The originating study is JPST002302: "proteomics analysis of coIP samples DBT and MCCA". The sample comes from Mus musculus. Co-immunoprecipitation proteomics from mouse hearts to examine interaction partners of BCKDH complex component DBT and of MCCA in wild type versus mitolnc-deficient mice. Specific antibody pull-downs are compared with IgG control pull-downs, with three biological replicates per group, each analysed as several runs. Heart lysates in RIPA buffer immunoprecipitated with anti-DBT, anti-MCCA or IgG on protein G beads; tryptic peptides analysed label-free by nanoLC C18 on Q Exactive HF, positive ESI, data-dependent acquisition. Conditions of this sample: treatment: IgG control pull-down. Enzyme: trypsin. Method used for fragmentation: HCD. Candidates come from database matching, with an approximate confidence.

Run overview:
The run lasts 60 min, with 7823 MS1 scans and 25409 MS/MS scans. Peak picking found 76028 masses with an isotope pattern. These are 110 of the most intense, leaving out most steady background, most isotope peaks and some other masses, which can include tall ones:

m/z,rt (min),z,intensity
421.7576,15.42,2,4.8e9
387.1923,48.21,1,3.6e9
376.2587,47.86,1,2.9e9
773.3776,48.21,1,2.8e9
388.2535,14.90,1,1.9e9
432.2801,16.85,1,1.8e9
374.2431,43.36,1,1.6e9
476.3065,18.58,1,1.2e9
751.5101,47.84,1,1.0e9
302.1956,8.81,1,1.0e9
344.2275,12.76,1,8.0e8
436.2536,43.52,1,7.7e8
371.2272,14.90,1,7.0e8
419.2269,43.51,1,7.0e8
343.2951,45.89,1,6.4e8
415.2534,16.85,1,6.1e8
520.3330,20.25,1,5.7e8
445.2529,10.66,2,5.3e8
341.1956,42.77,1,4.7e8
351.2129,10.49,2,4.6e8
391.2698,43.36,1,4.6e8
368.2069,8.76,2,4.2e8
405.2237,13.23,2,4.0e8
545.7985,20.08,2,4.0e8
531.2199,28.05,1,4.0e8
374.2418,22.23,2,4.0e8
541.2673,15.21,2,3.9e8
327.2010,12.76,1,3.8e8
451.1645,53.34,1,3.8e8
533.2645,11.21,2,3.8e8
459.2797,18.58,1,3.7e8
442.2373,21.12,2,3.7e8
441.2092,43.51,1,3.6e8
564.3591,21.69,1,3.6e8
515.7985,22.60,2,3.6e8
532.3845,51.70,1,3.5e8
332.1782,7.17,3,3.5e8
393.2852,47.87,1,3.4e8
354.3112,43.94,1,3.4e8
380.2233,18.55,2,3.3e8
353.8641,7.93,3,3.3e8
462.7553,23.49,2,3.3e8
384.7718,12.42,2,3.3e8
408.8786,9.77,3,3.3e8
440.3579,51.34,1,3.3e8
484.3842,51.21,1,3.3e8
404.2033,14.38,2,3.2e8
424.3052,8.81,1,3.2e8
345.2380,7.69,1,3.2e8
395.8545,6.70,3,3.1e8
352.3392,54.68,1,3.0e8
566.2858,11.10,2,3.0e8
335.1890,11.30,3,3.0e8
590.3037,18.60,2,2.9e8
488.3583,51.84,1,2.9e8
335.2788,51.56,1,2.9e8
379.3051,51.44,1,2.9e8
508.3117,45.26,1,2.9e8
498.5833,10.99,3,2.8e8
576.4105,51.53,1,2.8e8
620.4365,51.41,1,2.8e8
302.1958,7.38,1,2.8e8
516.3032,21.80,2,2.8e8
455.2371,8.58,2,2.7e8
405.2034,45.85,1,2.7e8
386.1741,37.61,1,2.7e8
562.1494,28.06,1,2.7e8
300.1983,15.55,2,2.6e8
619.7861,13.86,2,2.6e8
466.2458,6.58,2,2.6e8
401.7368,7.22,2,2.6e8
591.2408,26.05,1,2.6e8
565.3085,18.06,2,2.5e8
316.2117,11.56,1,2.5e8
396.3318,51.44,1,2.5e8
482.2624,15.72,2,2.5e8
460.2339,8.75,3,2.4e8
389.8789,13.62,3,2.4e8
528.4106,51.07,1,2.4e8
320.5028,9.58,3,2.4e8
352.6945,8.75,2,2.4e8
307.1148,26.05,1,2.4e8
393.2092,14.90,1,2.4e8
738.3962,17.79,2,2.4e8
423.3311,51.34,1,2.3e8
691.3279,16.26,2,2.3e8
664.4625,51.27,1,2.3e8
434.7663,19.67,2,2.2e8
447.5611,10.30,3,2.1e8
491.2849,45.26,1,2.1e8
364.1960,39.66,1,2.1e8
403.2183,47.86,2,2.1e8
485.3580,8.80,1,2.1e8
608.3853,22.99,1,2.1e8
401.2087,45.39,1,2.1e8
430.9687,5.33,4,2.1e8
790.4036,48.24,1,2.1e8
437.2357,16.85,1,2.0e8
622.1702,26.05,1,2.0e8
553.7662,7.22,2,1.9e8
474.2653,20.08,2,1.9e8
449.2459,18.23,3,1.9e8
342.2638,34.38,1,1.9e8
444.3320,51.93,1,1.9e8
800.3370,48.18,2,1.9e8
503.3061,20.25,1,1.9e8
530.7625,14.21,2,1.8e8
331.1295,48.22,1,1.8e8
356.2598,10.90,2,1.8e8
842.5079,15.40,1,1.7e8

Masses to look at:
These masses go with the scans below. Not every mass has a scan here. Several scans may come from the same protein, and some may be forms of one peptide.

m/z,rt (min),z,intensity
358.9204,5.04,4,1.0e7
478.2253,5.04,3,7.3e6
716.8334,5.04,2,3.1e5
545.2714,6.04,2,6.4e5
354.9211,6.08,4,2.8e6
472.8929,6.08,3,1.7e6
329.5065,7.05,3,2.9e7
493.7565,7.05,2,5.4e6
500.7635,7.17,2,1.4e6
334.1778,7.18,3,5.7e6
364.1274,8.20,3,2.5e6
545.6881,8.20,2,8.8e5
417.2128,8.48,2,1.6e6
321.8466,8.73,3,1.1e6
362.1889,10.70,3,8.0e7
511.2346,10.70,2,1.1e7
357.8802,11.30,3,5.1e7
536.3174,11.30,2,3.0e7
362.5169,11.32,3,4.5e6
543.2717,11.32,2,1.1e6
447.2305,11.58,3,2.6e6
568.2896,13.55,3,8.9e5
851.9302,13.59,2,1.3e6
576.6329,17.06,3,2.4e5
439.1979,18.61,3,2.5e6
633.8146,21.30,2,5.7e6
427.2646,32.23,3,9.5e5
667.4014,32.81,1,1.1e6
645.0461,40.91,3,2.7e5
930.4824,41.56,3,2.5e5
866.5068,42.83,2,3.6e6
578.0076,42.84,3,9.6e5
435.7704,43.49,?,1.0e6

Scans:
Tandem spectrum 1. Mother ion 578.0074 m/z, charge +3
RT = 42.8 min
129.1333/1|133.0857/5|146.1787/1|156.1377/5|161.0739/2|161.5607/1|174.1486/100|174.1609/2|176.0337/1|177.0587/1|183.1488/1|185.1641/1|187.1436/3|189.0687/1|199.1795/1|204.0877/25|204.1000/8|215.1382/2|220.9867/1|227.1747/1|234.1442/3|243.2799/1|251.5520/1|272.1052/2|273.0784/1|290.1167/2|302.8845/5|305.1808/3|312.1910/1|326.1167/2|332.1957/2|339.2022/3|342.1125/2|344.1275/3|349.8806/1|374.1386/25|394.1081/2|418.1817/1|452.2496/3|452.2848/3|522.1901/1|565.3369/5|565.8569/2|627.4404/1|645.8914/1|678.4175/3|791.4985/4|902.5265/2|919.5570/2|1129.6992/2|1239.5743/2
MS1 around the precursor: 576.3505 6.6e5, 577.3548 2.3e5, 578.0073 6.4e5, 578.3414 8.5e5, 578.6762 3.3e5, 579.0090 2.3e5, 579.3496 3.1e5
Likeliest peptide: GMTLVTPLQLLLFASK (0.90)
From: ATP-dependent RNA helicase A (Dhx9, O70133)
Peak identities: 234.1442 is y2, 305.1808 is y3, 452.2496 is y4, 565.3369 is y5, 678.4175 is y6, 791.4985 is y7, 919.5570 is y8, 1129.6992 is y10, 189.0687 is b2, 290.1167 is b3, 902.5265 is y8-NH3, 272.1052 is b3-H2O, 161.0739 is a2

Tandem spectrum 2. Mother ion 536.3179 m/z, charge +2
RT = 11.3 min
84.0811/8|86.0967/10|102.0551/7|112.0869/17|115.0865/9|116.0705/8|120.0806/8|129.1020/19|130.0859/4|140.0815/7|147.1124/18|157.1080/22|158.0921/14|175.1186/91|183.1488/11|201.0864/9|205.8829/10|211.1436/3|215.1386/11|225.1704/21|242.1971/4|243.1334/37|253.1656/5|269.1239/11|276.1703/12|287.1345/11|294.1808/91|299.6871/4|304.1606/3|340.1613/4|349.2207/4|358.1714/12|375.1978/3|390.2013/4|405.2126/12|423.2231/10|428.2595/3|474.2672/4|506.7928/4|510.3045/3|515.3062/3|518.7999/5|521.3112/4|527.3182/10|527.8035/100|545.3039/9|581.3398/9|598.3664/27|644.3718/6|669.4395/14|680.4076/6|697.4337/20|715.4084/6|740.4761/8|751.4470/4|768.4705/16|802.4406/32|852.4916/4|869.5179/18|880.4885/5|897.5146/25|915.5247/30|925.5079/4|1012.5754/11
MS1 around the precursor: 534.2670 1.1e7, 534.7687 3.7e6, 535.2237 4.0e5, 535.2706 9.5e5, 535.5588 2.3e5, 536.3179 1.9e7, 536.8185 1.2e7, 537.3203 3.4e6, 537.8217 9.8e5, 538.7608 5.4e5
Likeliest peptide: RISAVAVAER (0.99)
From: ATP-dependent RNA helicase A (Dhx9, O70133)
Peak identities: 175.1186 is y1, 304.1606 is y2, 375.1978 is y3, 474.2672 is y4, 545.3039 is y5, 644.3718 is y6, 715.4084 is y7, 802.4406 is y8, 915.5247 is y9, 428.2595 is b4, 598.3664 is b6, 299.6871 is b6++, 697.4337 is b7, 349.2207 is b7++, 768.4705 is b8, 897.5146 is b9, 157.1080 is y1-H2O, 158.0921 is y1-NH3, 287.1345 is y2-NH3, 358.1714 is y3-NH3, 253.1656 is b2-NH3, 510.3045 is b5-NH3, 581.3398 is b6-NH3, 680.4076 is b7-NH3, 751.4470 is b8-NH3, 880.4885 is b9-NH3, 242.1971 is a2, 669.4395 is a7, 740.4761 is a8, 869.5179 is a9, 527.8035 is parent-NH3++, 201.0864 is int AE, 86.0967 is imm. L/I, 102.0551 is imm. E, 112.0869 is imm. R-NH3

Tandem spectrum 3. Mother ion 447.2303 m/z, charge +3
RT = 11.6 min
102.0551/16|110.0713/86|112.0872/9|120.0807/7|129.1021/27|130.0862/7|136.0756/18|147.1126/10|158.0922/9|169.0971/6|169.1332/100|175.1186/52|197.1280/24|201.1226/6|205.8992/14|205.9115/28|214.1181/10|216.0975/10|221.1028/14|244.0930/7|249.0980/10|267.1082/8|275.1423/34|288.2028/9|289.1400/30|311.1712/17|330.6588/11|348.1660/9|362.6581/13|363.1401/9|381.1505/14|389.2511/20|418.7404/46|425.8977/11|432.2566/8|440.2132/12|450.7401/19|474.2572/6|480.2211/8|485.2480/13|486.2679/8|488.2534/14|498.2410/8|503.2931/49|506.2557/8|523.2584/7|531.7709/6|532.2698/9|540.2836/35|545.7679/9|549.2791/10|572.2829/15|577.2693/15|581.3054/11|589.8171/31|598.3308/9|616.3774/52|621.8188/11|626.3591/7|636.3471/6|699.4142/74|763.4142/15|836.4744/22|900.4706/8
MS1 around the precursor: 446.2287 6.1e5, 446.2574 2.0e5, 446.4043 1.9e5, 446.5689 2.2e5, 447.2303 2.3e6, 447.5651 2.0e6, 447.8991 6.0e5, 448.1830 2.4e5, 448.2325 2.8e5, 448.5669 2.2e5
Likeliest peptide: PVNEHM(ox)LNTIR (0.99)
From: ATP-dependent RNA helicase A (Dhx9, O70133)
Peak identities: 175.1186 is y1, 288.2028 is y2, 389.2511 is y3, 503.2931 is y4, 616.3774 is y5, 763.4142 is y6, 900.4706 is y7, 450.7401 is y7++, 572.2829 is y9++, 621.8188 is y10++, 197.1280 is b2, 311.1712 is b3, 440.2132 is b4, 577.2693 is b5, 289.1400 is b5++, 362.6581 is b6++, 158.0922 is y1-NH3, 486.2679 is y4-NH3, 699.4142 is y6-CH4SO, 836.4744 is y7-CH4SO, 418.7404 is y7-CH4SO++, 506.2557 is y8-H2O++, 540.2836 is y9-CH4SO++, 589.8171 is y10-CH4SO++, 169.1332 is a2, 549.2791 is a5, 425.8977 is parent-CH4SO+++, 214.1181 is int VN, 216.0975 is int NT, 244.0930 is int NE, 249.0980 is int EH-H2O, 267.1082 is int EH, 363.1401 is int NEH-H2O, 381.1505 is int NEH, 480.2211 is int VNEH, 102.0551 is imm. E, 110.0713 is imm. H, 112.0872 is imm. R-NH3

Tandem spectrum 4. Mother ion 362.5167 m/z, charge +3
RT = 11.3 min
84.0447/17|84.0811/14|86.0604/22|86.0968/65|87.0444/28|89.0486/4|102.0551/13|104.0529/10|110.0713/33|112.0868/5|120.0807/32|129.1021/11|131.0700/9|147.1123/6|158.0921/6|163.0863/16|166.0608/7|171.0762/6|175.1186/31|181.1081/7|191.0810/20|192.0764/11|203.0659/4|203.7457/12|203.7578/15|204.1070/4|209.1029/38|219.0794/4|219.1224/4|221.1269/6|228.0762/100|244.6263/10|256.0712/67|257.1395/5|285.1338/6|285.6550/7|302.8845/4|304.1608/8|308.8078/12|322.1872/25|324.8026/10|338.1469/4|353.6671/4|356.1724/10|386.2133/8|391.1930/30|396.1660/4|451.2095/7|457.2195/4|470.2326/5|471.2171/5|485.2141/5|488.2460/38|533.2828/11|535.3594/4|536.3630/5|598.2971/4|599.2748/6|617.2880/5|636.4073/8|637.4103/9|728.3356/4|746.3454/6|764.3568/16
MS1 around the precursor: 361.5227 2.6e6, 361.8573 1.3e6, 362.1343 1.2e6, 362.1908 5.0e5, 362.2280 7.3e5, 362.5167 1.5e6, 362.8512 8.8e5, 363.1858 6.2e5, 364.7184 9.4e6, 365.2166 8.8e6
Likeliest peptide: LAHFEPSQ(deam)R (0.99)
From: ATP-dependent RNA helicase A (Dhx9, O70133)
Peak identities: 175.1186 is y1, 304.1608 is y2, 391.1930 is y3, 488.2460 is y4, 244.6263 is y4++, 617.2880 is y5, 764.3568 is y6, 451.2095 is y7++, 322.1872 is b3, 598.2971 is b5, 158.0921 is y1-NH3, 470.2326 is y4-H2O, 471.2171 is y4-NH3, 599.2748 is y5-H2O, 746.3454 is y6-H2O, 356.1724 is int AHF, 485.2141 is int AHFE, 84.0447 is imm. E-H2O, 86.0968 is imm. L/I, 102.0551 is imm. E, 110.0713 is imm. H, 112.0868 is imm. R-NH3, 120.0807 is imm. F

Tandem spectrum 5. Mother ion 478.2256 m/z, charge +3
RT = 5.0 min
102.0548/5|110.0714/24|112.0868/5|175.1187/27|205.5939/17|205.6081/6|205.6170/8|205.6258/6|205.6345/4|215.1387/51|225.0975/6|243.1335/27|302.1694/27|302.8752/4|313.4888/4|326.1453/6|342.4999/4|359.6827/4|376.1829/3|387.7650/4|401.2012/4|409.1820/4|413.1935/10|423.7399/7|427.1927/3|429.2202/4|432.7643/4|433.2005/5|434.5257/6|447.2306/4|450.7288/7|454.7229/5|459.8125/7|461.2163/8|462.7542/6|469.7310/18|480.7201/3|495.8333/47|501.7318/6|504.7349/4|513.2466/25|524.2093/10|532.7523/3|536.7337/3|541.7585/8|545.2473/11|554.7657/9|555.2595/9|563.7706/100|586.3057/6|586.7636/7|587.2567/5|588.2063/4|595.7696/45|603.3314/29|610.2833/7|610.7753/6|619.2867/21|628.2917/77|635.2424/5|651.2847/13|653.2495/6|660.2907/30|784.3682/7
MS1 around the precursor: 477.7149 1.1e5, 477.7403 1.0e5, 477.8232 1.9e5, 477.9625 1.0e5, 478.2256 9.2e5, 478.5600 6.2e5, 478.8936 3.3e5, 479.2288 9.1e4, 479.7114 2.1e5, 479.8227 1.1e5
Likeliest peptide: IETSHM(ox)DGTNRR (0.99)
From: Nidogen-1 (Nid1, P10493)
Peak identities: 175.1187 is y1, 603.3314 is y5, 302.1694 is y5++, 359.6827 is y6++, 433.2005 is y7++, 501.7318 is y8++, 545.2473 is y9++, 595.7696 is y10++, 660.2907 is y11++, 243.1335 is b2, 586.3057 is y5-NH3, 401.2012 is y7-CH4SO++, 469.7310 is y8-CH4SO++, 513.2466 is y9-CH4SO++, 536.7337 is y9-NH3++, 563.7706 is y10-CH4SO++, 586.7636 is y10-H2O++, 587.2567 is y10-NH3++, 628.2917 is y11-CH4SO++, 651.2847 is y11-H2O++, 215.1387 is a2, 326.1453 is int TSH, 429.2202 is int GTNR, 102.0548 is imm. E, 110.0714 is imm. H, 112.0868 is imm. R-NH3

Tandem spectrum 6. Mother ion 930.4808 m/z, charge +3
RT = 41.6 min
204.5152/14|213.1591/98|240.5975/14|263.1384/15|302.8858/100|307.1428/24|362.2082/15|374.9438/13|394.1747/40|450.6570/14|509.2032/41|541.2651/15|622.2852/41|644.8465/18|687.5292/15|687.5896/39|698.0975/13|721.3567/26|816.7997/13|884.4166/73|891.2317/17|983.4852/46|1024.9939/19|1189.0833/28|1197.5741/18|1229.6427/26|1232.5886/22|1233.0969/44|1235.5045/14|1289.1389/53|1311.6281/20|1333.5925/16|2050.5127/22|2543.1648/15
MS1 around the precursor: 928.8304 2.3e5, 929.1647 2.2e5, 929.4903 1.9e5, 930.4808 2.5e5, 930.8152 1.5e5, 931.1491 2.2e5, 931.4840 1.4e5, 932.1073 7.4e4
Likeliest peptide: VILSTNIAETSITINDVVYVIDSC(cam)K and a sodium ion in place of a proton (+21.982 Da), position not fixed by the fragments (0.90)
From: ATP-dependent RNA helicase A (Dhx9, O70133)
Peak identities: 307.1428 is y2, 394.1747 is y3, 509.2032 is y4, 622.2852 is y5, 721.3567 is y6, 884.4166 is y7, 983.4852 is y8, 1197.5741 is y10, 1311.6281 is y11, 1024.9939 is y18++, 1189.0833 is y21++, 1232.5886 is y22++, 1289.1389 is y23++, 213.1591 is b2, 263.1384 is int VY, 362.2082 is int VVY, 1233.0969 is y22++ 13C

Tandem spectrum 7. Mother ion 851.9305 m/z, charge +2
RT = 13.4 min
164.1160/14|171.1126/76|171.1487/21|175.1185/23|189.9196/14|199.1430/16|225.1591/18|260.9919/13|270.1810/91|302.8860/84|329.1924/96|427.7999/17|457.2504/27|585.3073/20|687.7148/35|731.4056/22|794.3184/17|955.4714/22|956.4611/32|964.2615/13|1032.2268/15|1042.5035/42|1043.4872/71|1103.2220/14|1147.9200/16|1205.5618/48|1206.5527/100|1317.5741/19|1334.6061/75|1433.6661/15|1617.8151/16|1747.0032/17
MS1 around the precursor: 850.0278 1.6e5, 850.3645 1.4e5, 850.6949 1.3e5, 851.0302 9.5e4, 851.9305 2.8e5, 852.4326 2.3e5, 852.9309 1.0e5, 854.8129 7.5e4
Likeliest peptide: VAVVQYSGQGQ(deam)QQPGR (0.40); or VAVVQYSGQ(deam)GQQQPGR (0.30); or VAVVQ(deam)YSGQGQQQPGR (0.25)
The site of the modification is ambiguous.
From: Collagen alpha-1(VI) chain (Col6a1, Q04857)
Peak identities, assuming the first: 175.1185 is y1, 329.1924 is y3, 457.2504 is y4, 585.3073 is y5, 956.4611 is y9, 1043.4872 is y10, 1206.5527 is y11, 1334.6061 is y12, 1433.6661 is y13, 171.1126 is b2, 270.1810 is b3, 1317.5741 is y12-NH3, 171.1487 is int VV-CO, 199.1430 is int VV

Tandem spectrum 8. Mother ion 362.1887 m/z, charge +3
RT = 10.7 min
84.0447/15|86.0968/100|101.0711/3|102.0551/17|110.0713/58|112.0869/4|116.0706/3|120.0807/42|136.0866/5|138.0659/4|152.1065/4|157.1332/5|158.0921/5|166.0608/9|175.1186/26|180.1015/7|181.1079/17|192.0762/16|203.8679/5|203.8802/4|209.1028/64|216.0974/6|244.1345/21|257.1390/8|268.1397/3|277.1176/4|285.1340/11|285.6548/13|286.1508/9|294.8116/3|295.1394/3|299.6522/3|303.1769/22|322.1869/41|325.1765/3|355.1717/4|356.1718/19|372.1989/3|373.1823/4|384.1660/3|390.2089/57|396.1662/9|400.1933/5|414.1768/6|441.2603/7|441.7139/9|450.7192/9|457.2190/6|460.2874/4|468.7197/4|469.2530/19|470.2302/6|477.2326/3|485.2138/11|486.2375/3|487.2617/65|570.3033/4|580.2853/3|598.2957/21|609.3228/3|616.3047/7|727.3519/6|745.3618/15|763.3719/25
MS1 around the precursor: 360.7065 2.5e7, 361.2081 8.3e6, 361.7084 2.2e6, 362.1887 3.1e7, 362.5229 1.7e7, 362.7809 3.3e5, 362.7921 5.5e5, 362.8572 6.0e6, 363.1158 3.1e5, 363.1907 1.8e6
Relative to scan 4, this peptide measures about 0.98 Da lighter. Shared peaks include scan 4's b3, b5 and y1. Shifted by that mass, divided by the ion's charge: that scan's y2 to 303.1769, y3 to 390.2089, y4 to 487.2617, y4++ to 244.1345, y5 to 616.3047.
Likeliest peptide: LAHFEPSQR (0.99)
From: ATP-dependent RNA helicase A (Dhx9, O70133)
Peak identities: 175.1186 is y1, 303.1769 is y2, 390.2089 is y3, 487.2617 is y4, 244.1345 is y4++, 616.3047 is y5, 763.3719 is y6, 450.7192 is y7++, 486.2375 is y8++, 322.1869 is b3, 469.2530 is b4, 598.2957 is b5, 299.6522 is b5++, 158.0921 is y1-NH3, 286.1508 is y2-NH3, 372.1989 is y3-H2O, 373.1823 is y3-NH3, 470.2302 is y4-NH3, 745.3618 is y6-H2O, 441.7139 is y7-H2O++, 477.2326 is y8-H2O++, 580.2853 is b5-H2O, 157.1332 is a2, 441.2603 is a4, 570.3033 is a5, 181.1079 is int AH-CO, 209.1028 is int AH, 216.0974 is int SQ, 257.1390 is int HF-CO, 277.1176 is int FE, 285.1340 is int HF, 356.1718 is int AHF, 396.1662 is int HFE-H2O, 414.1768 is int HFE, 485.2138 is int AHFE, 84.0447 is imm. E-H2O, 86.0968 is imm. L/I, 101.0711 is imm. Q, 102.0551 is imm. E, 110.0713 is imm. H, 112.0869 is imm. R-NH3, 120.0807 is imm. F

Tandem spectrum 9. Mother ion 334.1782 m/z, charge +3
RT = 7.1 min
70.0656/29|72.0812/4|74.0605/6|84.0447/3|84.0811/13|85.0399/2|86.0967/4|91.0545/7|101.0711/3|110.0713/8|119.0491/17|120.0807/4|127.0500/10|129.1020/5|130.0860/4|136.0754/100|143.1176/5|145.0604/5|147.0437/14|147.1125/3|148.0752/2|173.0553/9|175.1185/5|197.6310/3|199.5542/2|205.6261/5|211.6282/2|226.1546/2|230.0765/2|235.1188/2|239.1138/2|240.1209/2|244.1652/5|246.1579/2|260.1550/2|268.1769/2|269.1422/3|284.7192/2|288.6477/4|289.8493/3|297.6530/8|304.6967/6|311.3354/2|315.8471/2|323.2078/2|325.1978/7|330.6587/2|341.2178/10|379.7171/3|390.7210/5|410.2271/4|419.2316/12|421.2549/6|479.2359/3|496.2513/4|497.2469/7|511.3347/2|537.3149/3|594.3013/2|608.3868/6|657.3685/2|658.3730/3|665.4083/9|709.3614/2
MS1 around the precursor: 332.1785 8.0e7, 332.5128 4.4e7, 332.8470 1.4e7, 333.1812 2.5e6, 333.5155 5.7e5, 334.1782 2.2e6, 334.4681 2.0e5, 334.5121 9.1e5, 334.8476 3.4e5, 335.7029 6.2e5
Likeliest peptide: YGDGPR(me)PPK (0.90)
From: ATP-dependent RNA helicase A (Dhx9, O70133)
Peak identities: 147.1125 is y1, 74.0605 is y1++, 244.1652 is y2, 341.2178 is y3, 511.3347 is y4, 608.3868 is y5, 304.6967 is y5++, 665.4083 is y6, 390.7210 is y7++, 419.2316 is y8++, 330.6587 is b6++, 129.1020 is y1-H2O, 130.0860 is y1-NH3, 226.1546 is y2-H2O, 323.2078 is y3-H2O, 410.2271 is y8-H2O++, 145.0604 is int GD-CO, 173.0553 is int GD, 230.0765 is int GDG, 268.1769 is int PR(me), 325.1978 is int GPR(me), 70.0656 is imm. P, 84.0811 is imm. K-NH3, 136.0754 is imm. Y

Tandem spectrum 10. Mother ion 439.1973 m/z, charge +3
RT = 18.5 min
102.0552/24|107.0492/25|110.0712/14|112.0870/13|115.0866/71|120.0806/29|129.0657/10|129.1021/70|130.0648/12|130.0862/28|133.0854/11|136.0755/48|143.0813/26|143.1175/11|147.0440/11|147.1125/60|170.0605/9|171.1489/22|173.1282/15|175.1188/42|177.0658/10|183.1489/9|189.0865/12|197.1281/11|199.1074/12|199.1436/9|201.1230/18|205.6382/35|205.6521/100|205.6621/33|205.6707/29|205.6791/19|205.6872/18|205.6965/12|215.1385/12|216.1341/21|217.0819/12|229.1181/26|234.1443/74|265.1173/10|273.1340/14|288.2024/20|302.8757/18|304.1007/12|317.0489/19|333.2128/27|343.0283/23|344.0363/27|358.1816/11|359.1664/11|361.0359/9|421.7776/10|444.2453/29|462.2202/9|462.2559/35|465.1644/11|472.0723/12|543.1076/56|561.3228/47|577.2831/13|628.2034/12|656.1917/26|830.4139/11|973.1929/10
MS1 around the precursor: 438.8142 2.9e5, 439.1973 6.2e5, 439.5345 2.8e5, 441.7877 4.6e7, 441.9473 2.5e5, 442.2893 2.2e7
Likeliest peptide: AAM(ox)EALVVEVSK plus an iron(III) ion in place of three protons (+52.911 Da), site not determined (0.90)
From: ATP-dependent RNA helicase A (Dhx9, O70133)
Peak identities: 147.1125 is y1, 234.1443 is y2, 333.2128 is y3, 462.2559 is y4, 561.3228 is y5, 143.0813 is b2, 472.0723 is b4, 543.1076 is b5, 656.1917 is b6, 129.1021 is y1-H2O, 130.0862 is y1-NH3, 216.1341 is y2-H2O, 444.2453 is y4-H2O, 115.0866 is a2, 102.0552 is imm. E

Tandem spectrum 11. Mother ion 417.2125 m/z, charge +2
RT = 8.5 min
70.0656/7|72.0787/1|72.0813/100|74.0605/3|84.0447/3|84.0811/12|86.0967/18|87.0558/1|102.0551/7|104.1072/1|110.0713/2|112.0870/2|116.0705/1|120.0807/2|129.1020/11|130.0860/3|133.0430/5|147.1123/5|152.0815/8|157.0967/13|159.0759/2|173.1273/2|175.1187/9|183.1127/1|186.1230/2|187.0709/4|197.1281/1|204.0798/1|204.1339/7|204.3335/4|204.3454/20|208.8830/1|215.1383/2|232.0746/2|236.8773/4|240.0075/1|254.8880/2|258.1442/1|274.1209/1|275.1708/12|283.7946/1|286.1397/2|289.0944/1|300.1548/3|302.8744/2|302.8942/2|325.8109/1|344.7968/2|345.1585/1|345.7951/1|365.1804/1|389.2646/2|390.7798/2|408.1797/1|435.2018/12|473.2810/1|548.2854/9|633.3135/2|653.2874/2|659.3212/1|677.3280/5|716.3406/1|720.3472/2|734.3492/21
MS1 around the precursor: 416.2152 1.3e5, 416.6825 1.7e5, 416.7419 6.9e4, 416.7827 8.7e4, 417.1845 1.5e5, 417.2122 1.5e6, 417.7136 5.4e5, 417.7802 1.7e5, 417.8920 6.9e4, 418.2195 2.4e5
Likeliest peptide: VGELC(cam)AGK (0.99)
From: Vinculin (Vcl, Q64727)
Peak identities: 147.1123 is y1, 204.1339 is y2, 275.1708 is y3, 435.2018 is y4, 548.2854 is y5, 677.3280 is y6, 734.3492 is y7, 157.0967 is b2, 286.1397 is b3, 130.0860 is y1-NH3, 186.1230 is y2-H2O, 659.3212 is y6-H2O, 716.3406 is y7-H2O, 129.1020 is a2, 258.1442 is a3, 159.0759 is int GE-CO, 187.0709 is int GE, 204.0798 is int C(cam)A-CO, 232.0746 is int C(cam)A, 274.1209 is int LC(cam), 289.0944 is int C(cam)AG, 300.1548 is int GEL, 345.1585 is int LC(cam)A, 72.0813 is imm. V, 84.0447 is imm. E-H2O, 84.0811 is imm. K-NH3, 86.0967 is imm. L/I, 102.0551 is imm. E, 133.0430 is imm. C(cam)

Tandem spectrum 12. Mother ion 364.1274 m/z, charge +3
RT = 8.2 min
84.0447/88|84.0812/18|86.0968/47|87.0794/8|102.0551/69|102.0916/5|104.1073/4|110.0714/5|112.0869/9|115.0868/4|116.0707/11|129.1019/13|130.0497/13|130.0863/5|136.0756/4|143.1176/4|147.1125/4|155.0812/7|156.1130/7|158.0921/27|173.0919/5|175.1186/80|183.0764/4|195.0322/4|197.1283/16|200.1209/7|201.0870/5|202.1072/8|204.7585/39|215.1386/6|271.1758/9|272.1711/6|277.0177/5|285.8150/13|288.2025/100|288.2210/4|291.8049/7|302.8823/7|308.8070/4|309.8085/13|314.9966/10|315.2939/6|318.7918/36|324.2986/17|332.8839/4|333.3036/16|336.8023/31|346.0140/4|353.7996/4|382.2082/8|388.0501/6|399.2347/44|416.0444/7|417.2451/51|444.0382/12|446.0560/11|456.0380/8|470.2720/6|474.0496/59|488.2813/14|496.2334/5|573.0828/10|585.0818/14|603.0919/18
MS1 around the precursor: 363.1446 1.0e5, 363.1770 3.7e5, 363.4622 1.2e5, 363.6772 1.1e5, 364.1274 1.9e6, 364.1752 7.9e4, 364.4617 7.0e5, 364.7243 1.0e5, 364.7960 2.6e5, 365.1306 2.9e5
Likeliest peptide: M(ox)SGEEAEIR with an iron(III) ion in place of three protons (+52.911 Da) (unlocalised) (0.90)
From: ATP-dependent RNA helicase A (Dhx9, O70133)
Peak identities: 175.1186 is y1, 288.2025 is y2, 417.2451 is y3, 488.2813 is y4, 474.0496 is b4, 603.0919 is b5, 158.0921 is y1-NH3, 271.1758 is y2-NH3, 399.2347 is y3-H2O, 200.1209 is y3-H2O++, 470.2720 is y4-H2O, 456.0380 is b4-H2O, 585.0818 is b5-H2O, 446.0560 is a4, 173.0919 is int EA-CO, 183.0764 is int EA-H2O, 201.0870 is int EA, 84.0447 is imm. E-H2O, 86.0968 is imm. L/I, 102.0551 is imm. E, 112.0869 is imm. R-NH3

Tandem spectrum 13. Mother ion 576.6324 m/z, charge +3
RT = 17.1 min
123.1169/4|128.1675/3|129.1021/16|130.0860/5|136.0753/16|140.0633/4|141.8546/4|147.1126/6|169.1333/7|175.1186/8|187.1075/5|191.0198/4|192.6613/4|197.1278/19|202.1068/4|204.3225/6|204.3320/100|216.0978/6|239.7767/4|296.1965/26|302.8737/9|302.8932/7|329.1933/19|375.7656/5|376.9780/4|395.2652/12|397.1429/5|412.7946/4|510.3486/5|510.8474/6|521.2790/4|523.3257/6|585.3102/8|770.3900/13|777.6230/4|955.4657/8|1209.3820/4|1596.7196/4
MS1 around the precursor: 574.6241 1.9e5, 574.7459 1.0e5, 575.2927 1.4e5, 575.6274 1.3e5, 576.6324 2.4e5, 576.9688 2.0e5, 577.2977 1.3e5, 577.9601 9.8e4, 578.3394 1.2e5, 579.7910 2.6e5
Likeliest peptide: (+26)-VAVVQYSGQGQQQPGR (0.85)
From: Collagen alpha-1(VI) chain (Col6a1, Q04857)
Peak identities: 175.1186 is y1, 329.1933 is y3, 585.3102 is y5, 770.3900 is y7, 955.4657 is y9, 197.1278 is b2, 296.1965 is b3, 395.2652 is b4, 523.3257 is b5, 169.1333 is a2, 136.0753 is imm. Y

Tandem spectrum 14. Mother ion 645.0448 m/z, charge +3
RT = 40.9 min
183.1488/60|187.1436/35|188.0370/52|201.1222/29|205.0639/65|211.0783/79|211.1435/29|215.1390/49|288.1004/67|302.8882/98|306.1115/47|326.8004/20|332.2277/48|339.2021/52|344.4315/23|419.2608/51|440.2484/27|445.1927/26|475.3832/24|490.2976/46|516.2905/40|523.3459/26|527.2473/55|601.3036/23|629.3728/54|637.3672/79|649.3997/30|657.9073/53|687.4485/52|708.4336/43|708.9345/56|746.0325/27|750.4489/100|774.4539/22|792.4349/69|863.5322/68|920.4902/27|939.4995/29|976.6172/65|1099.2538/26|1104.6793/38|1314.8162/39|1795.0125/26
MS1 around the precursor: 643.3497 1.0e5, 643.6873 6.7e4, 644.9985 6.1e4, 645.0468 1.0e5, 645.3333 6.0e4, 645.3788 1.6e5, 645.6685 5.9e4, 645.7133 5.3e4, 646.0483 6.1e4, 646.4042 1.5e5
Likeliest peptide: GM(ox)TLVTPLQLLLFASK(cam)K (0.65); or GM(ox)TLVTPLQLLLFASKK(cam) (0.05)
The site of the modification is ambiguous.
From: ATP-dependent RNA helicase A (Dhx9, O70133), if the peptide is right
Peak identities, assuming the first: 332.2277 is y2, 419.2608 is y3, 490.2976 is y4, 637.3672 is y5, 750.4489 is y6, 863.5322 is y7, 976.6172 is y8, 1104.6793 is y9, 1314.8162 is y11, 657.9073 is y11++, 708.4336 is y12++, 205.0639 is b2, 306.1115 is b3, 649.3997 is y11-NH3++, 288.1004 is b3-H2O, 601.3036 is b6-H2O, 939.4995 is b9-H2O, 183.1488 is int PL-CO, 187.1436 is int TL-CO, 201.1222 is int VT, 211.1435 is int PL, 215.1390 is int TL, 339.2021 is int PLQ, 440.2484 is int TPLQ, 708.9345 is y12++ 13C

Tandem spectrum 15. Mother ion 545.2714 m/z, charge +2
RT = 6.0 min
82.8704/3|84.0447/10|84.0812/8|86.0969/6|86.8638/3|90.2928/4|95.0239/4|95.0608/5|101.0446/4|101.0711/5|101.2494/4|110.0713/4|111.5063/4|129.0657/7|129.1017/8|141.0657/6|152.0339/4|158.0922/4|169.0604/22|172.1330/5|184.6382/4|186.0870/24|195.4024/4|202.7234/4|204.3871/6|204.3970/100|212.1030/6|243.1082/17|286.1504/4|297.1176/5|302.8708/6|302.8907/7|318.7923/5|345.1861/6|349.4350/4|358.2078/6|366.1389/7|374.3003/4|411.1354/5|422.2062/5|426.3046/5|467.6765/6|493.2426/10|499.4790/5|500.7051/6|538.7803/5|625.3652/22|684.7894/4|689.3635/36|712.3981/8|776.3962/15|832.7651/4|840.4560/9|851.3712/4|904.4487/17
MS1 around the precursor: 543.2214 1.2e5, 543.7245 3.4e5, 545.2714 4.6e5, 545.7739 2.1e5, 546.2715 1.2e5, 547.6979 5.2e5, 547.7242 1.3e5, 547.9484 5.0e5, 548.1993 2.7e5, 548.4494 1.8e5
Likeliest peptide: GQGASPVAM(ox)QK (0.99)
From: Vinculin (Vcl, Q64727)
Peak identities: 422.2062 is y3, 493.2426 is y4, 689.3635 is y6, 345.1861 is y6++, 776.3962 is y7, 904.4487 is y9, 186.0870 is b2, 243.1082 is b3, 129.1017 is y1-H2O, 358.2078 is y3-CH4SO, 625.3652 is y6-CH4SO, 712.3981 is y7-CH4SO, 840.4560 is y9-CH4SO, 169.0604 is b2-NH3, 297.1176 is b4-NH3, 158.0922 is a2, 84.0447 is imm. Q-NH3, 84.0812 is imm. K-NH3, 101.0711 is imm. Q

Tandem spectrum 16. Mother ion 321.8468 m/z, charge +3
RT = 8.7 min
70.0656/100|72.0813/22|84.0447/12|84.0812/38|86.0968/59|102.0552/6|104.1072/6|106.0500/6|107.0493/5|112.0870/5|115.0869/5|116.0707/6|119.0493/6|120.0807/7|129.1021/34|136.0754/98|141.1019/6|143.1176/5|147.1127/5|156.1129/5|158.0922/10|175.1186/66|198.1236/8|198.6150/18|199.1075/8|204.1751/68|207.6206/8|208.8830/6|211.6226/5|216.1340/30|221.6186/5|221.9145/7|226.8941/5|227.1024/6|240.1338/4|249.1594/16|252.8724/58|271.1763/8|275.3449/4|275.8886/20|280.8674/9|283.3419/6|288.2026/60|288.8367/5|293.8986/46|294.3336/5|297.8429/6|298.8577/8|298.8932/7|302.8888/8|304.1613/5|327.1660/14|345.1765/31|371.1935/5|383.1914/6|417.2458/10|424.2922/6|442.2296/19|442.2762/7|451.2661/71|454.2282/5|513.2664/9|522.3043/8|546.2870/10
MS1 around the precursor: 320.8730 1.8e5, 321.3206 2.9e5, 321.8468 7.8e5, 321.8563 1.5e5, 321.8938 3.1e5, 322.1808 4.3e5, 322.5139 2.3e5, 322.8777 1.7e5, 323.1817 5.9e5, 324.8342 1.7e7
Likeliest peptide: SKEPAYIR (0.99)
From: Unconventional myosin-Ic (Myo1c, Q9WTI7)
Peak identities: 175.1186 is y1, 288.2026 is y2, 451.2661 is y3, 522.3043 is y4, 216.1340 is b2, 345.1765 is b3, 442.2296 is b4, 221.6186 is b4++, 513.2664 is b5, 158.0922 is y1-NH3, 271.1763 is y2-NH3, 198.1236 is b2-H2O, 199.1075 is b2-NH3, 327.1660 is b3-H2O, 227.1024 is int EP, 70.0656 is imm. P, 84.0447 is imm. E-H2O, 84.0812 is imm. K-NH3, 86.0968 is imm. L/I, 102.0552 is imm. E, 112.0870 is imm. R-NH3, 136.0754 is imm. Y

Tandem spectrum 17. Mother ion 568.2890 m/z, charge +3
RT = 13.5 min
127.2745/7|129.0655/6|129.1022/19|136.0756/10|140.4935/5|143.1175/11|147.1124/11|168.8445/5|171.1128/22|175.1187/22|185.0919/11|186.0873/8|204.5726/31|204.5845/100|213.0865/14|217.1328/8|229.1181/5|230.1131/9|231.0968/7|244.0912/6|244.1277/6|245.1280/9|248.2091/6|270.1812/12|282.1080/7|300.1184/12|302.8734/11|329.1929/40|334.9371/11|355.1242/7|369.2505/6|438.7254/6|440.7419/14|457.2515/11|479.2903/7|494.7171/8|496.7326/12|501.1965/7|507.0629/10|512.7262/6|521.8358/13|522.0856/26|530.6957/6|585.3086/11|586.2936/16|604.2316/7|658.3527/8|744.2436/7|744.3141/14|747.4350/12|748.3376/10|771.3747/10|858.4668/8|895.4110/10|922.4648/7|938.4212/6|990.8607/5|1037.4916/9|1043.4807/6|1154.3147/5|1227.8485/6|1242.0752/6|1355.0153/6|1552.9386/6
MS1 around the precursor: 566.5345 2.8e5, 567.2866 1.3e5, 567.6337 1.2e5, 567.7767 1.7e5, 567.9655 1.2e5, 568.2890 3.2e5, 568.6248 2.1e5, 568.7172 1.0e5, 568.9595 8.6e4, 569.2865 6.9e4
Likeliest peptide: VAVVQYSGQGQQ(deam)QPGR (0.75); or VAVVQYSGQGQ(deam)QQPGR (0.20)
The site of the modification is ambiguous.
From: Collagen alpha-1(VI) chain (Col6a1, Q04857)
Peak identities, assuming the first: 175.1187 is y1, 329.1929 is y3, 457.2515 is y4, 586.2936 is y5, 771.3747 is y7, 1043.4807 is y10, 171.1128 is b2, 270.1812 is b3, 369.2505 is b4, 143.1175 is a2, 136.0756 is imm. Y

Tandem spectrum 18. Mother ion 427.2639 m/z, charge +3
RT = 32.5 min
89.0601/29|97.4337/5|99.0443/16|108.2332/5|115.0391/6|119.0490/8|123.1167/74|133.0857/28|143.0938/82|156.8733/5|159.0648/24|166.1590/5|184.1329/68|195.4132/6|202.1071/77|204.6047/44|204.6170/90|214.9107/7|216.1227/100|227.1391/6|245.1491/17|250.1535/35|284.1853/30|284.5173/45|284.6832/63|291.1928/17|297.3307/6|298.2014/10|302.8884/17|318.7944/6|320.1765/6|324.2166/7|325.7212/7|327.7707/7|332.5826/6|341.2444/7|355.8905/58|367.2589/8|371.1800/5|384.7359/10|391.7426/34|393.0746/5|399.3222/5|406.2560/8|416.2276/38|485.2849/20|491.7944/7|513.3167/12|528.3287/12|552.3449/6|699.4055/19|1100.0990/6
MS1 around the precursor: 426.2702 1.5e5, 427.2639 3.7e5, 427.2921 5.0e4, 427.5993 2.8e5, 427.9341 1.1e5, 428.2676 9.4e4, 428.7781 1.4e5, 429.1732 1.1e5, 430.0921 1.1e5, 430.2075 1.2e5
Likeliest peptide: not identified

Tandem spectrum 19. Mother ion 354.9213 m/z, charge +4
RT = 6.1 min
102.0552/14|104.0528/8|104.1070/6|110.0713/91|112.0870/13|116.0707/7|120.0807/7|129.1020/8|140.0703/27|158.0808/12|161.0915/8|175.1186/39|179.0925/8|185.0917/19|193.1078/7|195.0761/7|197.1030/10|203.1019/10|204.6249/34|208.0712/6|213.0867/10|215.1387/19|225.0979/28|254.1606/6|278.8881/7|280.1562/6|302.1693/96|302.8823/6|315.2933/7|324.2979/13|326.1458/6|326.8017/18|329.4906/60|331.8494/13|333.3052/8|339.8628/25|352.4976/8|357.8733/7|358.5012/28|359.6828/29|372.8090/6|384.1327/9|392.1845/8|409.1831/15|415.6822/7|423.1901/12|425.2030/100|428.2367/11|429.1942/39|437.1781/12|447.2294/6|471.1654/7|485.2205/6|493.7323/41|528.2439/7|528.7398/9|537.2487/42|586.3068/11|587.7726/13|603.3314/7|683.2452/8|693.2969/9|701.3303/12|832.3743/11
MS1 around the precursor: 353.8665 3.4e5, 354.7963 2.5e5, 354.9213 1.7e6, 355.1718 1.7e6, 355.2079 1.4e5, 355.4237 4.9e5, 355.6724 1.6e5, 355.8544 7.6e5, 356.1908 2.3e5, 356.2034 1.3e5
Relative to scan 5, this peptide measures about 16.00 Da lighter. Recurring here: scan 5's y1, y5, y5++ and y6++. Moved by the same mass, divided by the ion's charge: that scan's y7++ to 425.2030, y8++ to 493.7323, y9++ to 537.2487, y10++ to 587.7726.
Likeliest peptide: IETSHMDGTNRR (0.99)
From: Nidogen-1 (Nid1, P10493)
Peak identities: 175.1186 is y1, 603.3314 is y5, 302.1693 is y5++, 359.6828 is y6++, 425.2030 is y7++, 493.7323 is y8++, 329.4906 is y8+++, 537.2487 is y9++, 358.5012 is y9+++, 587.7726 is y10++, 392.1845 is y10+++, 428.2367 is y3-NH3, 586.3068 is y5-NH3, 701.3303 is y6-NH3, 832.3743 is y7-NH3, 485.2205 is y8-NH3++, 528.2439 is y9-H2O++, 528.7398 is y9-NH3++, 215.1387 is a2, 197.1030 is int SH-CO, 225.0979 is int SH, 326.1458 is int TSH, 384.1327 is int HMD, 471.1654 is int SHMD, 102.0552 is imm. E, 104.0528 is imm. M, 110.0713 is imm. H, 112.0870 is imm. R-NH3

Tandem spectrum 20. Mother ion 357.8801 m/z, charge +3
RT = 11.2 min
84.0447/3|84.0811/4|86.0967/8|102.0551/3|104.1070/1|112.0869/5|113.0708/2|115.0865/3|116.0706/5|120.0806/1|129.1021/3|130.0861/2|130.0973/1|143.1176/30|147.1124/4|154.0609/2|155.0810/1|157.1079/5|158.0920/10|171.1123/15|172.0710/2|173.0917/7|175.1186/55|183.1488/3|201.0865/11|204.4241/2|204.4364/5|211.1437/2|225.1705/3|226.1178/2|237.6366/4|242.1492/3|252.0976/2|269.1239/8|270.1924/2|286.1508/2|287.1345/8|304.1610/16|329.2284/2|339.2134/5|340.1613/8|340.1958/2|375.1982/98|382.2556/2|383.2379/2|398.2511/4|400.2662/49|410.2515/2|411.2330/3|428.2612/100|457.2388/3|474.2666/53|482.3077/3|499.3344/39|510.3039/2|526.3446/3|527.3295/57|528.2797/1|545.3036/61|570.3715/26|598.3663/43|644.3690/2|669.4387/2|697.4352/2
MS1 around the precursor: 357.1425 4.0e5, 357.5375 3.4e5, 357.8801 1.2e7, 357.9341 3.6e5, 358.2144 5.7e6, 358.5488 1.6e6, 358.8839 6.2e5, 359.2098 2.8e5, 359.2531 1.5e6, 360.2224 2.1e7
The same neutral mass as scan 2, in a different charge state and at about the same time. Recurring here: that scan's b6, b7, y1, y2, y3, y4, y5 and y6.
Likeliest peptide: RISAVAVAER (0.99)
From: ATP-dependent RNA helicase A (Dhx9, O70133)
Peak identities: 175.1186 is y1, 304.1610 is y2, 375.1982 is y3, 474.2666 is y4, 237.6366 is y4++, 545.3036 is y5, 644.3690 is y6, 270.1924 is b2, 428.2612 is b4, 527.3295 is b5, 598.3663 is b6, 697.4352 is b7, 157.1079 is y1-H2O, 158.0920 is y1-NH3, 286.1508 is y2-H2O, 287.1345 is y2-NH3, 457.2388 is y4-NH3, 528.2797 is y5-NH3, 339.2134 is b3-H2O, 340.1958 is b3-NH3, 410.2515 is b4-H2O, 411.2330 is b4-NH3, 510.3039 is b5-NH3, 329.2284 is a3, 400.2662 is a4, 499.3344 is a5, 570.3715 is a6, 669.4387 is a7, 143.1176 is int AV-CO, 171.1123 is int AV, 173.0917 is int AE-CO, 201.0865 is int AE, 242.1492 is int AVA, 84.0447 is imm. E-H2O, 86.0967 is imm. L/I, 102.0551 is imm. E, 112.0869 is imm. R-NH3

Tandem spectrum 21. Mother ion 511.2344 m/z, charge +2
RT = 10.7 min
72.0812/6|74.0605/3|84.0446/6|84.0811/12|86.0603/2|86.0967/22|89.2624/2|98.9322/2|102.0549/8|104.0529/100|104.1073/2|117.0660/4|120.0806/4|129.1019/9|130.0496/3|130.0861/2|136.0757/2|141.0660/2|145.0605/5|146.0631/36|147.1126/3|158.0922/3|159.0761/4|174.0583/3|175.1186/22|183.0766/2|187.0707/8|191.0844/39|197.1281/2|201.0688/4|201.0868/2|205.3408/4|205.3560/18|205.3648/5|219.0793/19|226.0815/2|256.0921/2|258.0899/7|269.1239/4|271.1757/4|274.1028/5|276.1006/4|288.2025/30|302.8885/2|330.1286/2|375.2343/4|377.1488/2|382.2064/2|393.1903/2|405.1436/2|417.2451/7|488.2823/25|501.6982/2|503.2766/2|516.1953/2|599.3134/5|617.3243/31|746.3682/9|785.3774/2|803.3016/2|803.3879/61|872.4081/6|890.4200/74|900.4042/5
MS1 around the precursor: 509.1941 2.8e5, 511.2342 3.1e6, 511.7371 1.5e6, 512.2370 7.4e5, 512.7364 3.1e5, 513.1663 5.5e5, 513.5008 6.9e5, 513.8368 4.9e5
Against scan 12, the neutral mass is about 68.91 Da lighter. The peaks in common include scan 12's y1, y2, y3 and y4. Shifted by that mass: scan 12's b4 to 405.1436.
Likeliest peptide: MSGEEAEIR (0.99)
From: ATP-dependent RNA helicase A (Dhx9, O70133)
Peak identities: 175.1186 is y1, 288.2025 is y2, 417.2451 is y3, 488.2823 is y4, 617.3243 is y5, 746.3682 is y6, 803.3879 is y7, 890.4200 is y8, 219.0793 is b2, 276.1006 is b3, 405.1436 is b4, 158.0922 is y1-NH3, 271.1757 is y2-NH3, 599.3134 is y5-H2O, 785.3774 is y7-H2O, 393.1903 is y7-H2O++, 872.4081 is y8-H2O, 201.0688 is b2-H2O, 258.0899 is b3-H2O, 191.0844 is a2, 377.1488 is a4, 117.0660 is int SG-CO, 145.0605 is int SG, 159.0761 is int GE-CO, 183.0766 is int EA-H2O, 187.0707 is int GE, 201.0868 is int EA, 256.0921 is int SGE-H2O, 274.1028 is int SGE, 330.1286 is int EEA, 84.0446 is imm. E-H2O, 86.0967 is imm. L/I, 102.0549 is imm. E, 104.0529 is imm. M

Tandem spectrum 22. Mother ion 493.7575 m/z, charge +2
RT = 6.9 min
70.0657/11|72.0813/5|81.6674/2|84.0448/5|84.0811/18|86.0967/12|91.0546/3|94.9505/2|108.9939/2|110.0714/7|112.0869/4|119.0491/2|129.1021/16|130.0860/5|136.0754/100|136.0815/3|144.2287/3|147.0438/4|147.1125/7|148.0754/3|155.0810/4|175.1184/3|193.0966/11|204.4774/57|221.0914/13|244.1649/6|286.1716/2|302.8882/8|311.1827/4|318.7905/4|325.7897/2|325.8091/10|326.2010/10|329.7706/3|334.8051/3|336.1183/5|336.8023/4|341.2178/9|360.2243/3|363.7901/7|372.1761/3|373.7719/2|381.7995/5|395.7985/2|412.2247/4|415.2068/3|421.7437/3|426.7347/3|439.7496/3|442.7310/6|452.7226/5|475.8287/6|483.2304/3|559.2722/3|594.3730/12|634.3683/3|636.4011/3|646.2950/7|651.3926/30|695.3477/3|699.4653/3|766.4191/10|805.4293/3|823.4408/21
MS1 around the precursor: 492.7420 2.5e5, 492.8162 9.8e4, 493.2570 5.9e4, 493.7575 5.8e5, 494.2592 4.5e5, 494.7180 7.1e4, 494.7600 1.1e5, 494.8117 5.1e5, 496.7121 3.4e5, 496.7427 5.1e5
Against scan 9, the neutral mass is about 14.01 Da lighter. Shared peaks include that scan's y1, y2 and y3. Moved by the same mass, divided by the ion's charge: scan 9's y5 to 594.3730, y6 to 651.3926, y8++ to 412.2247.
Likeliest peptide: YGDGPRPPK (0.99)
From: ATP-dependent RNA helicase A (Dhx9, O70133)
Peak identities: 147.1125 is y1, 244.1649 is y2, 341.2178 is y3, 594.3730 is y5, 651.3926 is y6, 326.2010 is y6++, 766.4191 is y7, 823.4408 is y8, 412.2247 is y8++, 221.0914 is b2, 336.1183 is b3, 646.2950 is b6, 372.1761 is b7++, 129.1021 is y1-H2O, 130.0860 is y1-NH3, 634.3683 is y6-NH3, 805.4293 is y8-H2O, 193.0966 is a2, 155.0810 is int GP, 311.1827 is int GPR, 70.0657 is imm. P, 84.0811 is imm. K-NH3, 112.0869 is imm. R-NH3, 136.0754 is imm. Y

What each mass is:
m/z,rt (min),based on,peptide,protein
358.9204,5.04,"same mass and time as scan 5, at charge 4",IETSHM(ox)DGTNRR,Nid1
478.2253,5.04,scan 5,IETSHM(ox)DGTNRR,Nid1
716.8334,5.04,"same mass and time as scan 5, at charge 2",IETSHM(ox)DGTNRR,Nid1
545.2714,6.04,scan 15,GQGASPVAM(ox)QK,Vcl
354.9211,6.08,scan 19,IETSHMDGTNRR,Nid1
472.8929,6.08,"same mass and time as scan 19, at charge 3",IETSHMDGTNRR,Nid1
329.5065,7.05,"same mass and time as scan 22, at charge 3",YGDGPRPPK,Dhx9
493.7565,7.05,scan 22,YGDGPRPPK,Dhx9
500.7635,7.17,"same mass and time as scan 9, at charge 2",YGDGPR(me)PPK,Dhx9
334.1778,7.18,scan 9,YGDGPR(me)PPK,Dhx9
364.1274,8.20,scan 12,"M(ox)SGEEAEIR, carrying an iron(III) ion in place of three protons (+52.911 Da) at an undetermined site",Dhx9
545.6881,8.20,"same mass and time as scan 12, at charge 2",M(ox)SGEEAEIR + an iron(III) ion in place of three protons (+52.911 Da) (site open),Dhx9
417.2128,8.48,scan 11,VGELC(cam)AGK,Vcl
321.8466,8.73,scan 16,SKEPAYIR,Myo1c
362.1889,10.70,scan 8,LAHFEPSQR,Dhx9
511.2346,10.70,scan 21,MSGEEAEIR,Dhx9
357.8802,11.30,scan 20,RISAVAVAER,Dhx9
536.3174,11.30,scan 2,RISAVAVAER,Dhx9
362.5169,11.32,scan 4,LAHFEPSQ(deam)R,Dhx9
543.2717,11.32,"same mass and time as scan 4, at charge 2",LAHFEPSQ(deam)R,Dhx9
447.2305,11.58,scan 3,PVNEHM(ox)LNTIR,Dhx9
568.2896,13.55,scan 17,VAVVQYSGQGQQ(deam)QPGR (site uncertain),Col6a1
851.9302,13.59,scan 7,VAVVQYSGQGQ(deam)QQPGR (site uncertain),Col6a1
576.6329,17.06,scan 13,(+26)-VAVVQYSGQGQQQPGR,Col6a1
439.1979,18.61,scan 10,"AAM(ox)EALVVEVSK, carrying an iron(III) ion in place of three protons (+52.911 Da) at an undetermined site",Dhx9
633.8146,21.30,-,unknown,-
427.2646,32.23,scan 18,unknown,-
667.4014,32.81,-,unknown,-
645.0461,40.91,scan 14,GM(ox)TLVTPLQLLLFASK(cam)K (uncertain),"Dhx9, if the peptide is right"
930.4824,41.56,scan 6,VILSTNIAETSITINDVVYVIDSC(cam)K + a sodium ion in place of a proton (+21.982 Da) (site open),Dhx9
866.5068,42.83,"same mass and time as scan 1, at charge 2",GMTLVTPLQLLLFASK,Dhx9
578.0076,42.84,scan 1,GMTLVTPLQLLLFASK,Dhx9
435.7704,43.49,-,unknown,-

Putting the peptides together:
- Scans 1, 2, 3, 4, 6, 8, 9, 10, 12, 20, 21 and 22: 8 peptides of ATP-dependent RNA helicase A (Dhx9, O70133). These scans cover residues 317-325, 449-458, 711-735, 932-940, 1060-1075, 1106-1117, 1127-1137 and 1156-1164 of its 1380 residues. Scan 14 may belong here too.
- Scans 11 and 15: 2 peptides of Vinculin (Vcl, Q64727). These scans cover residues 309-316 and 342-352 of its 1066 residues.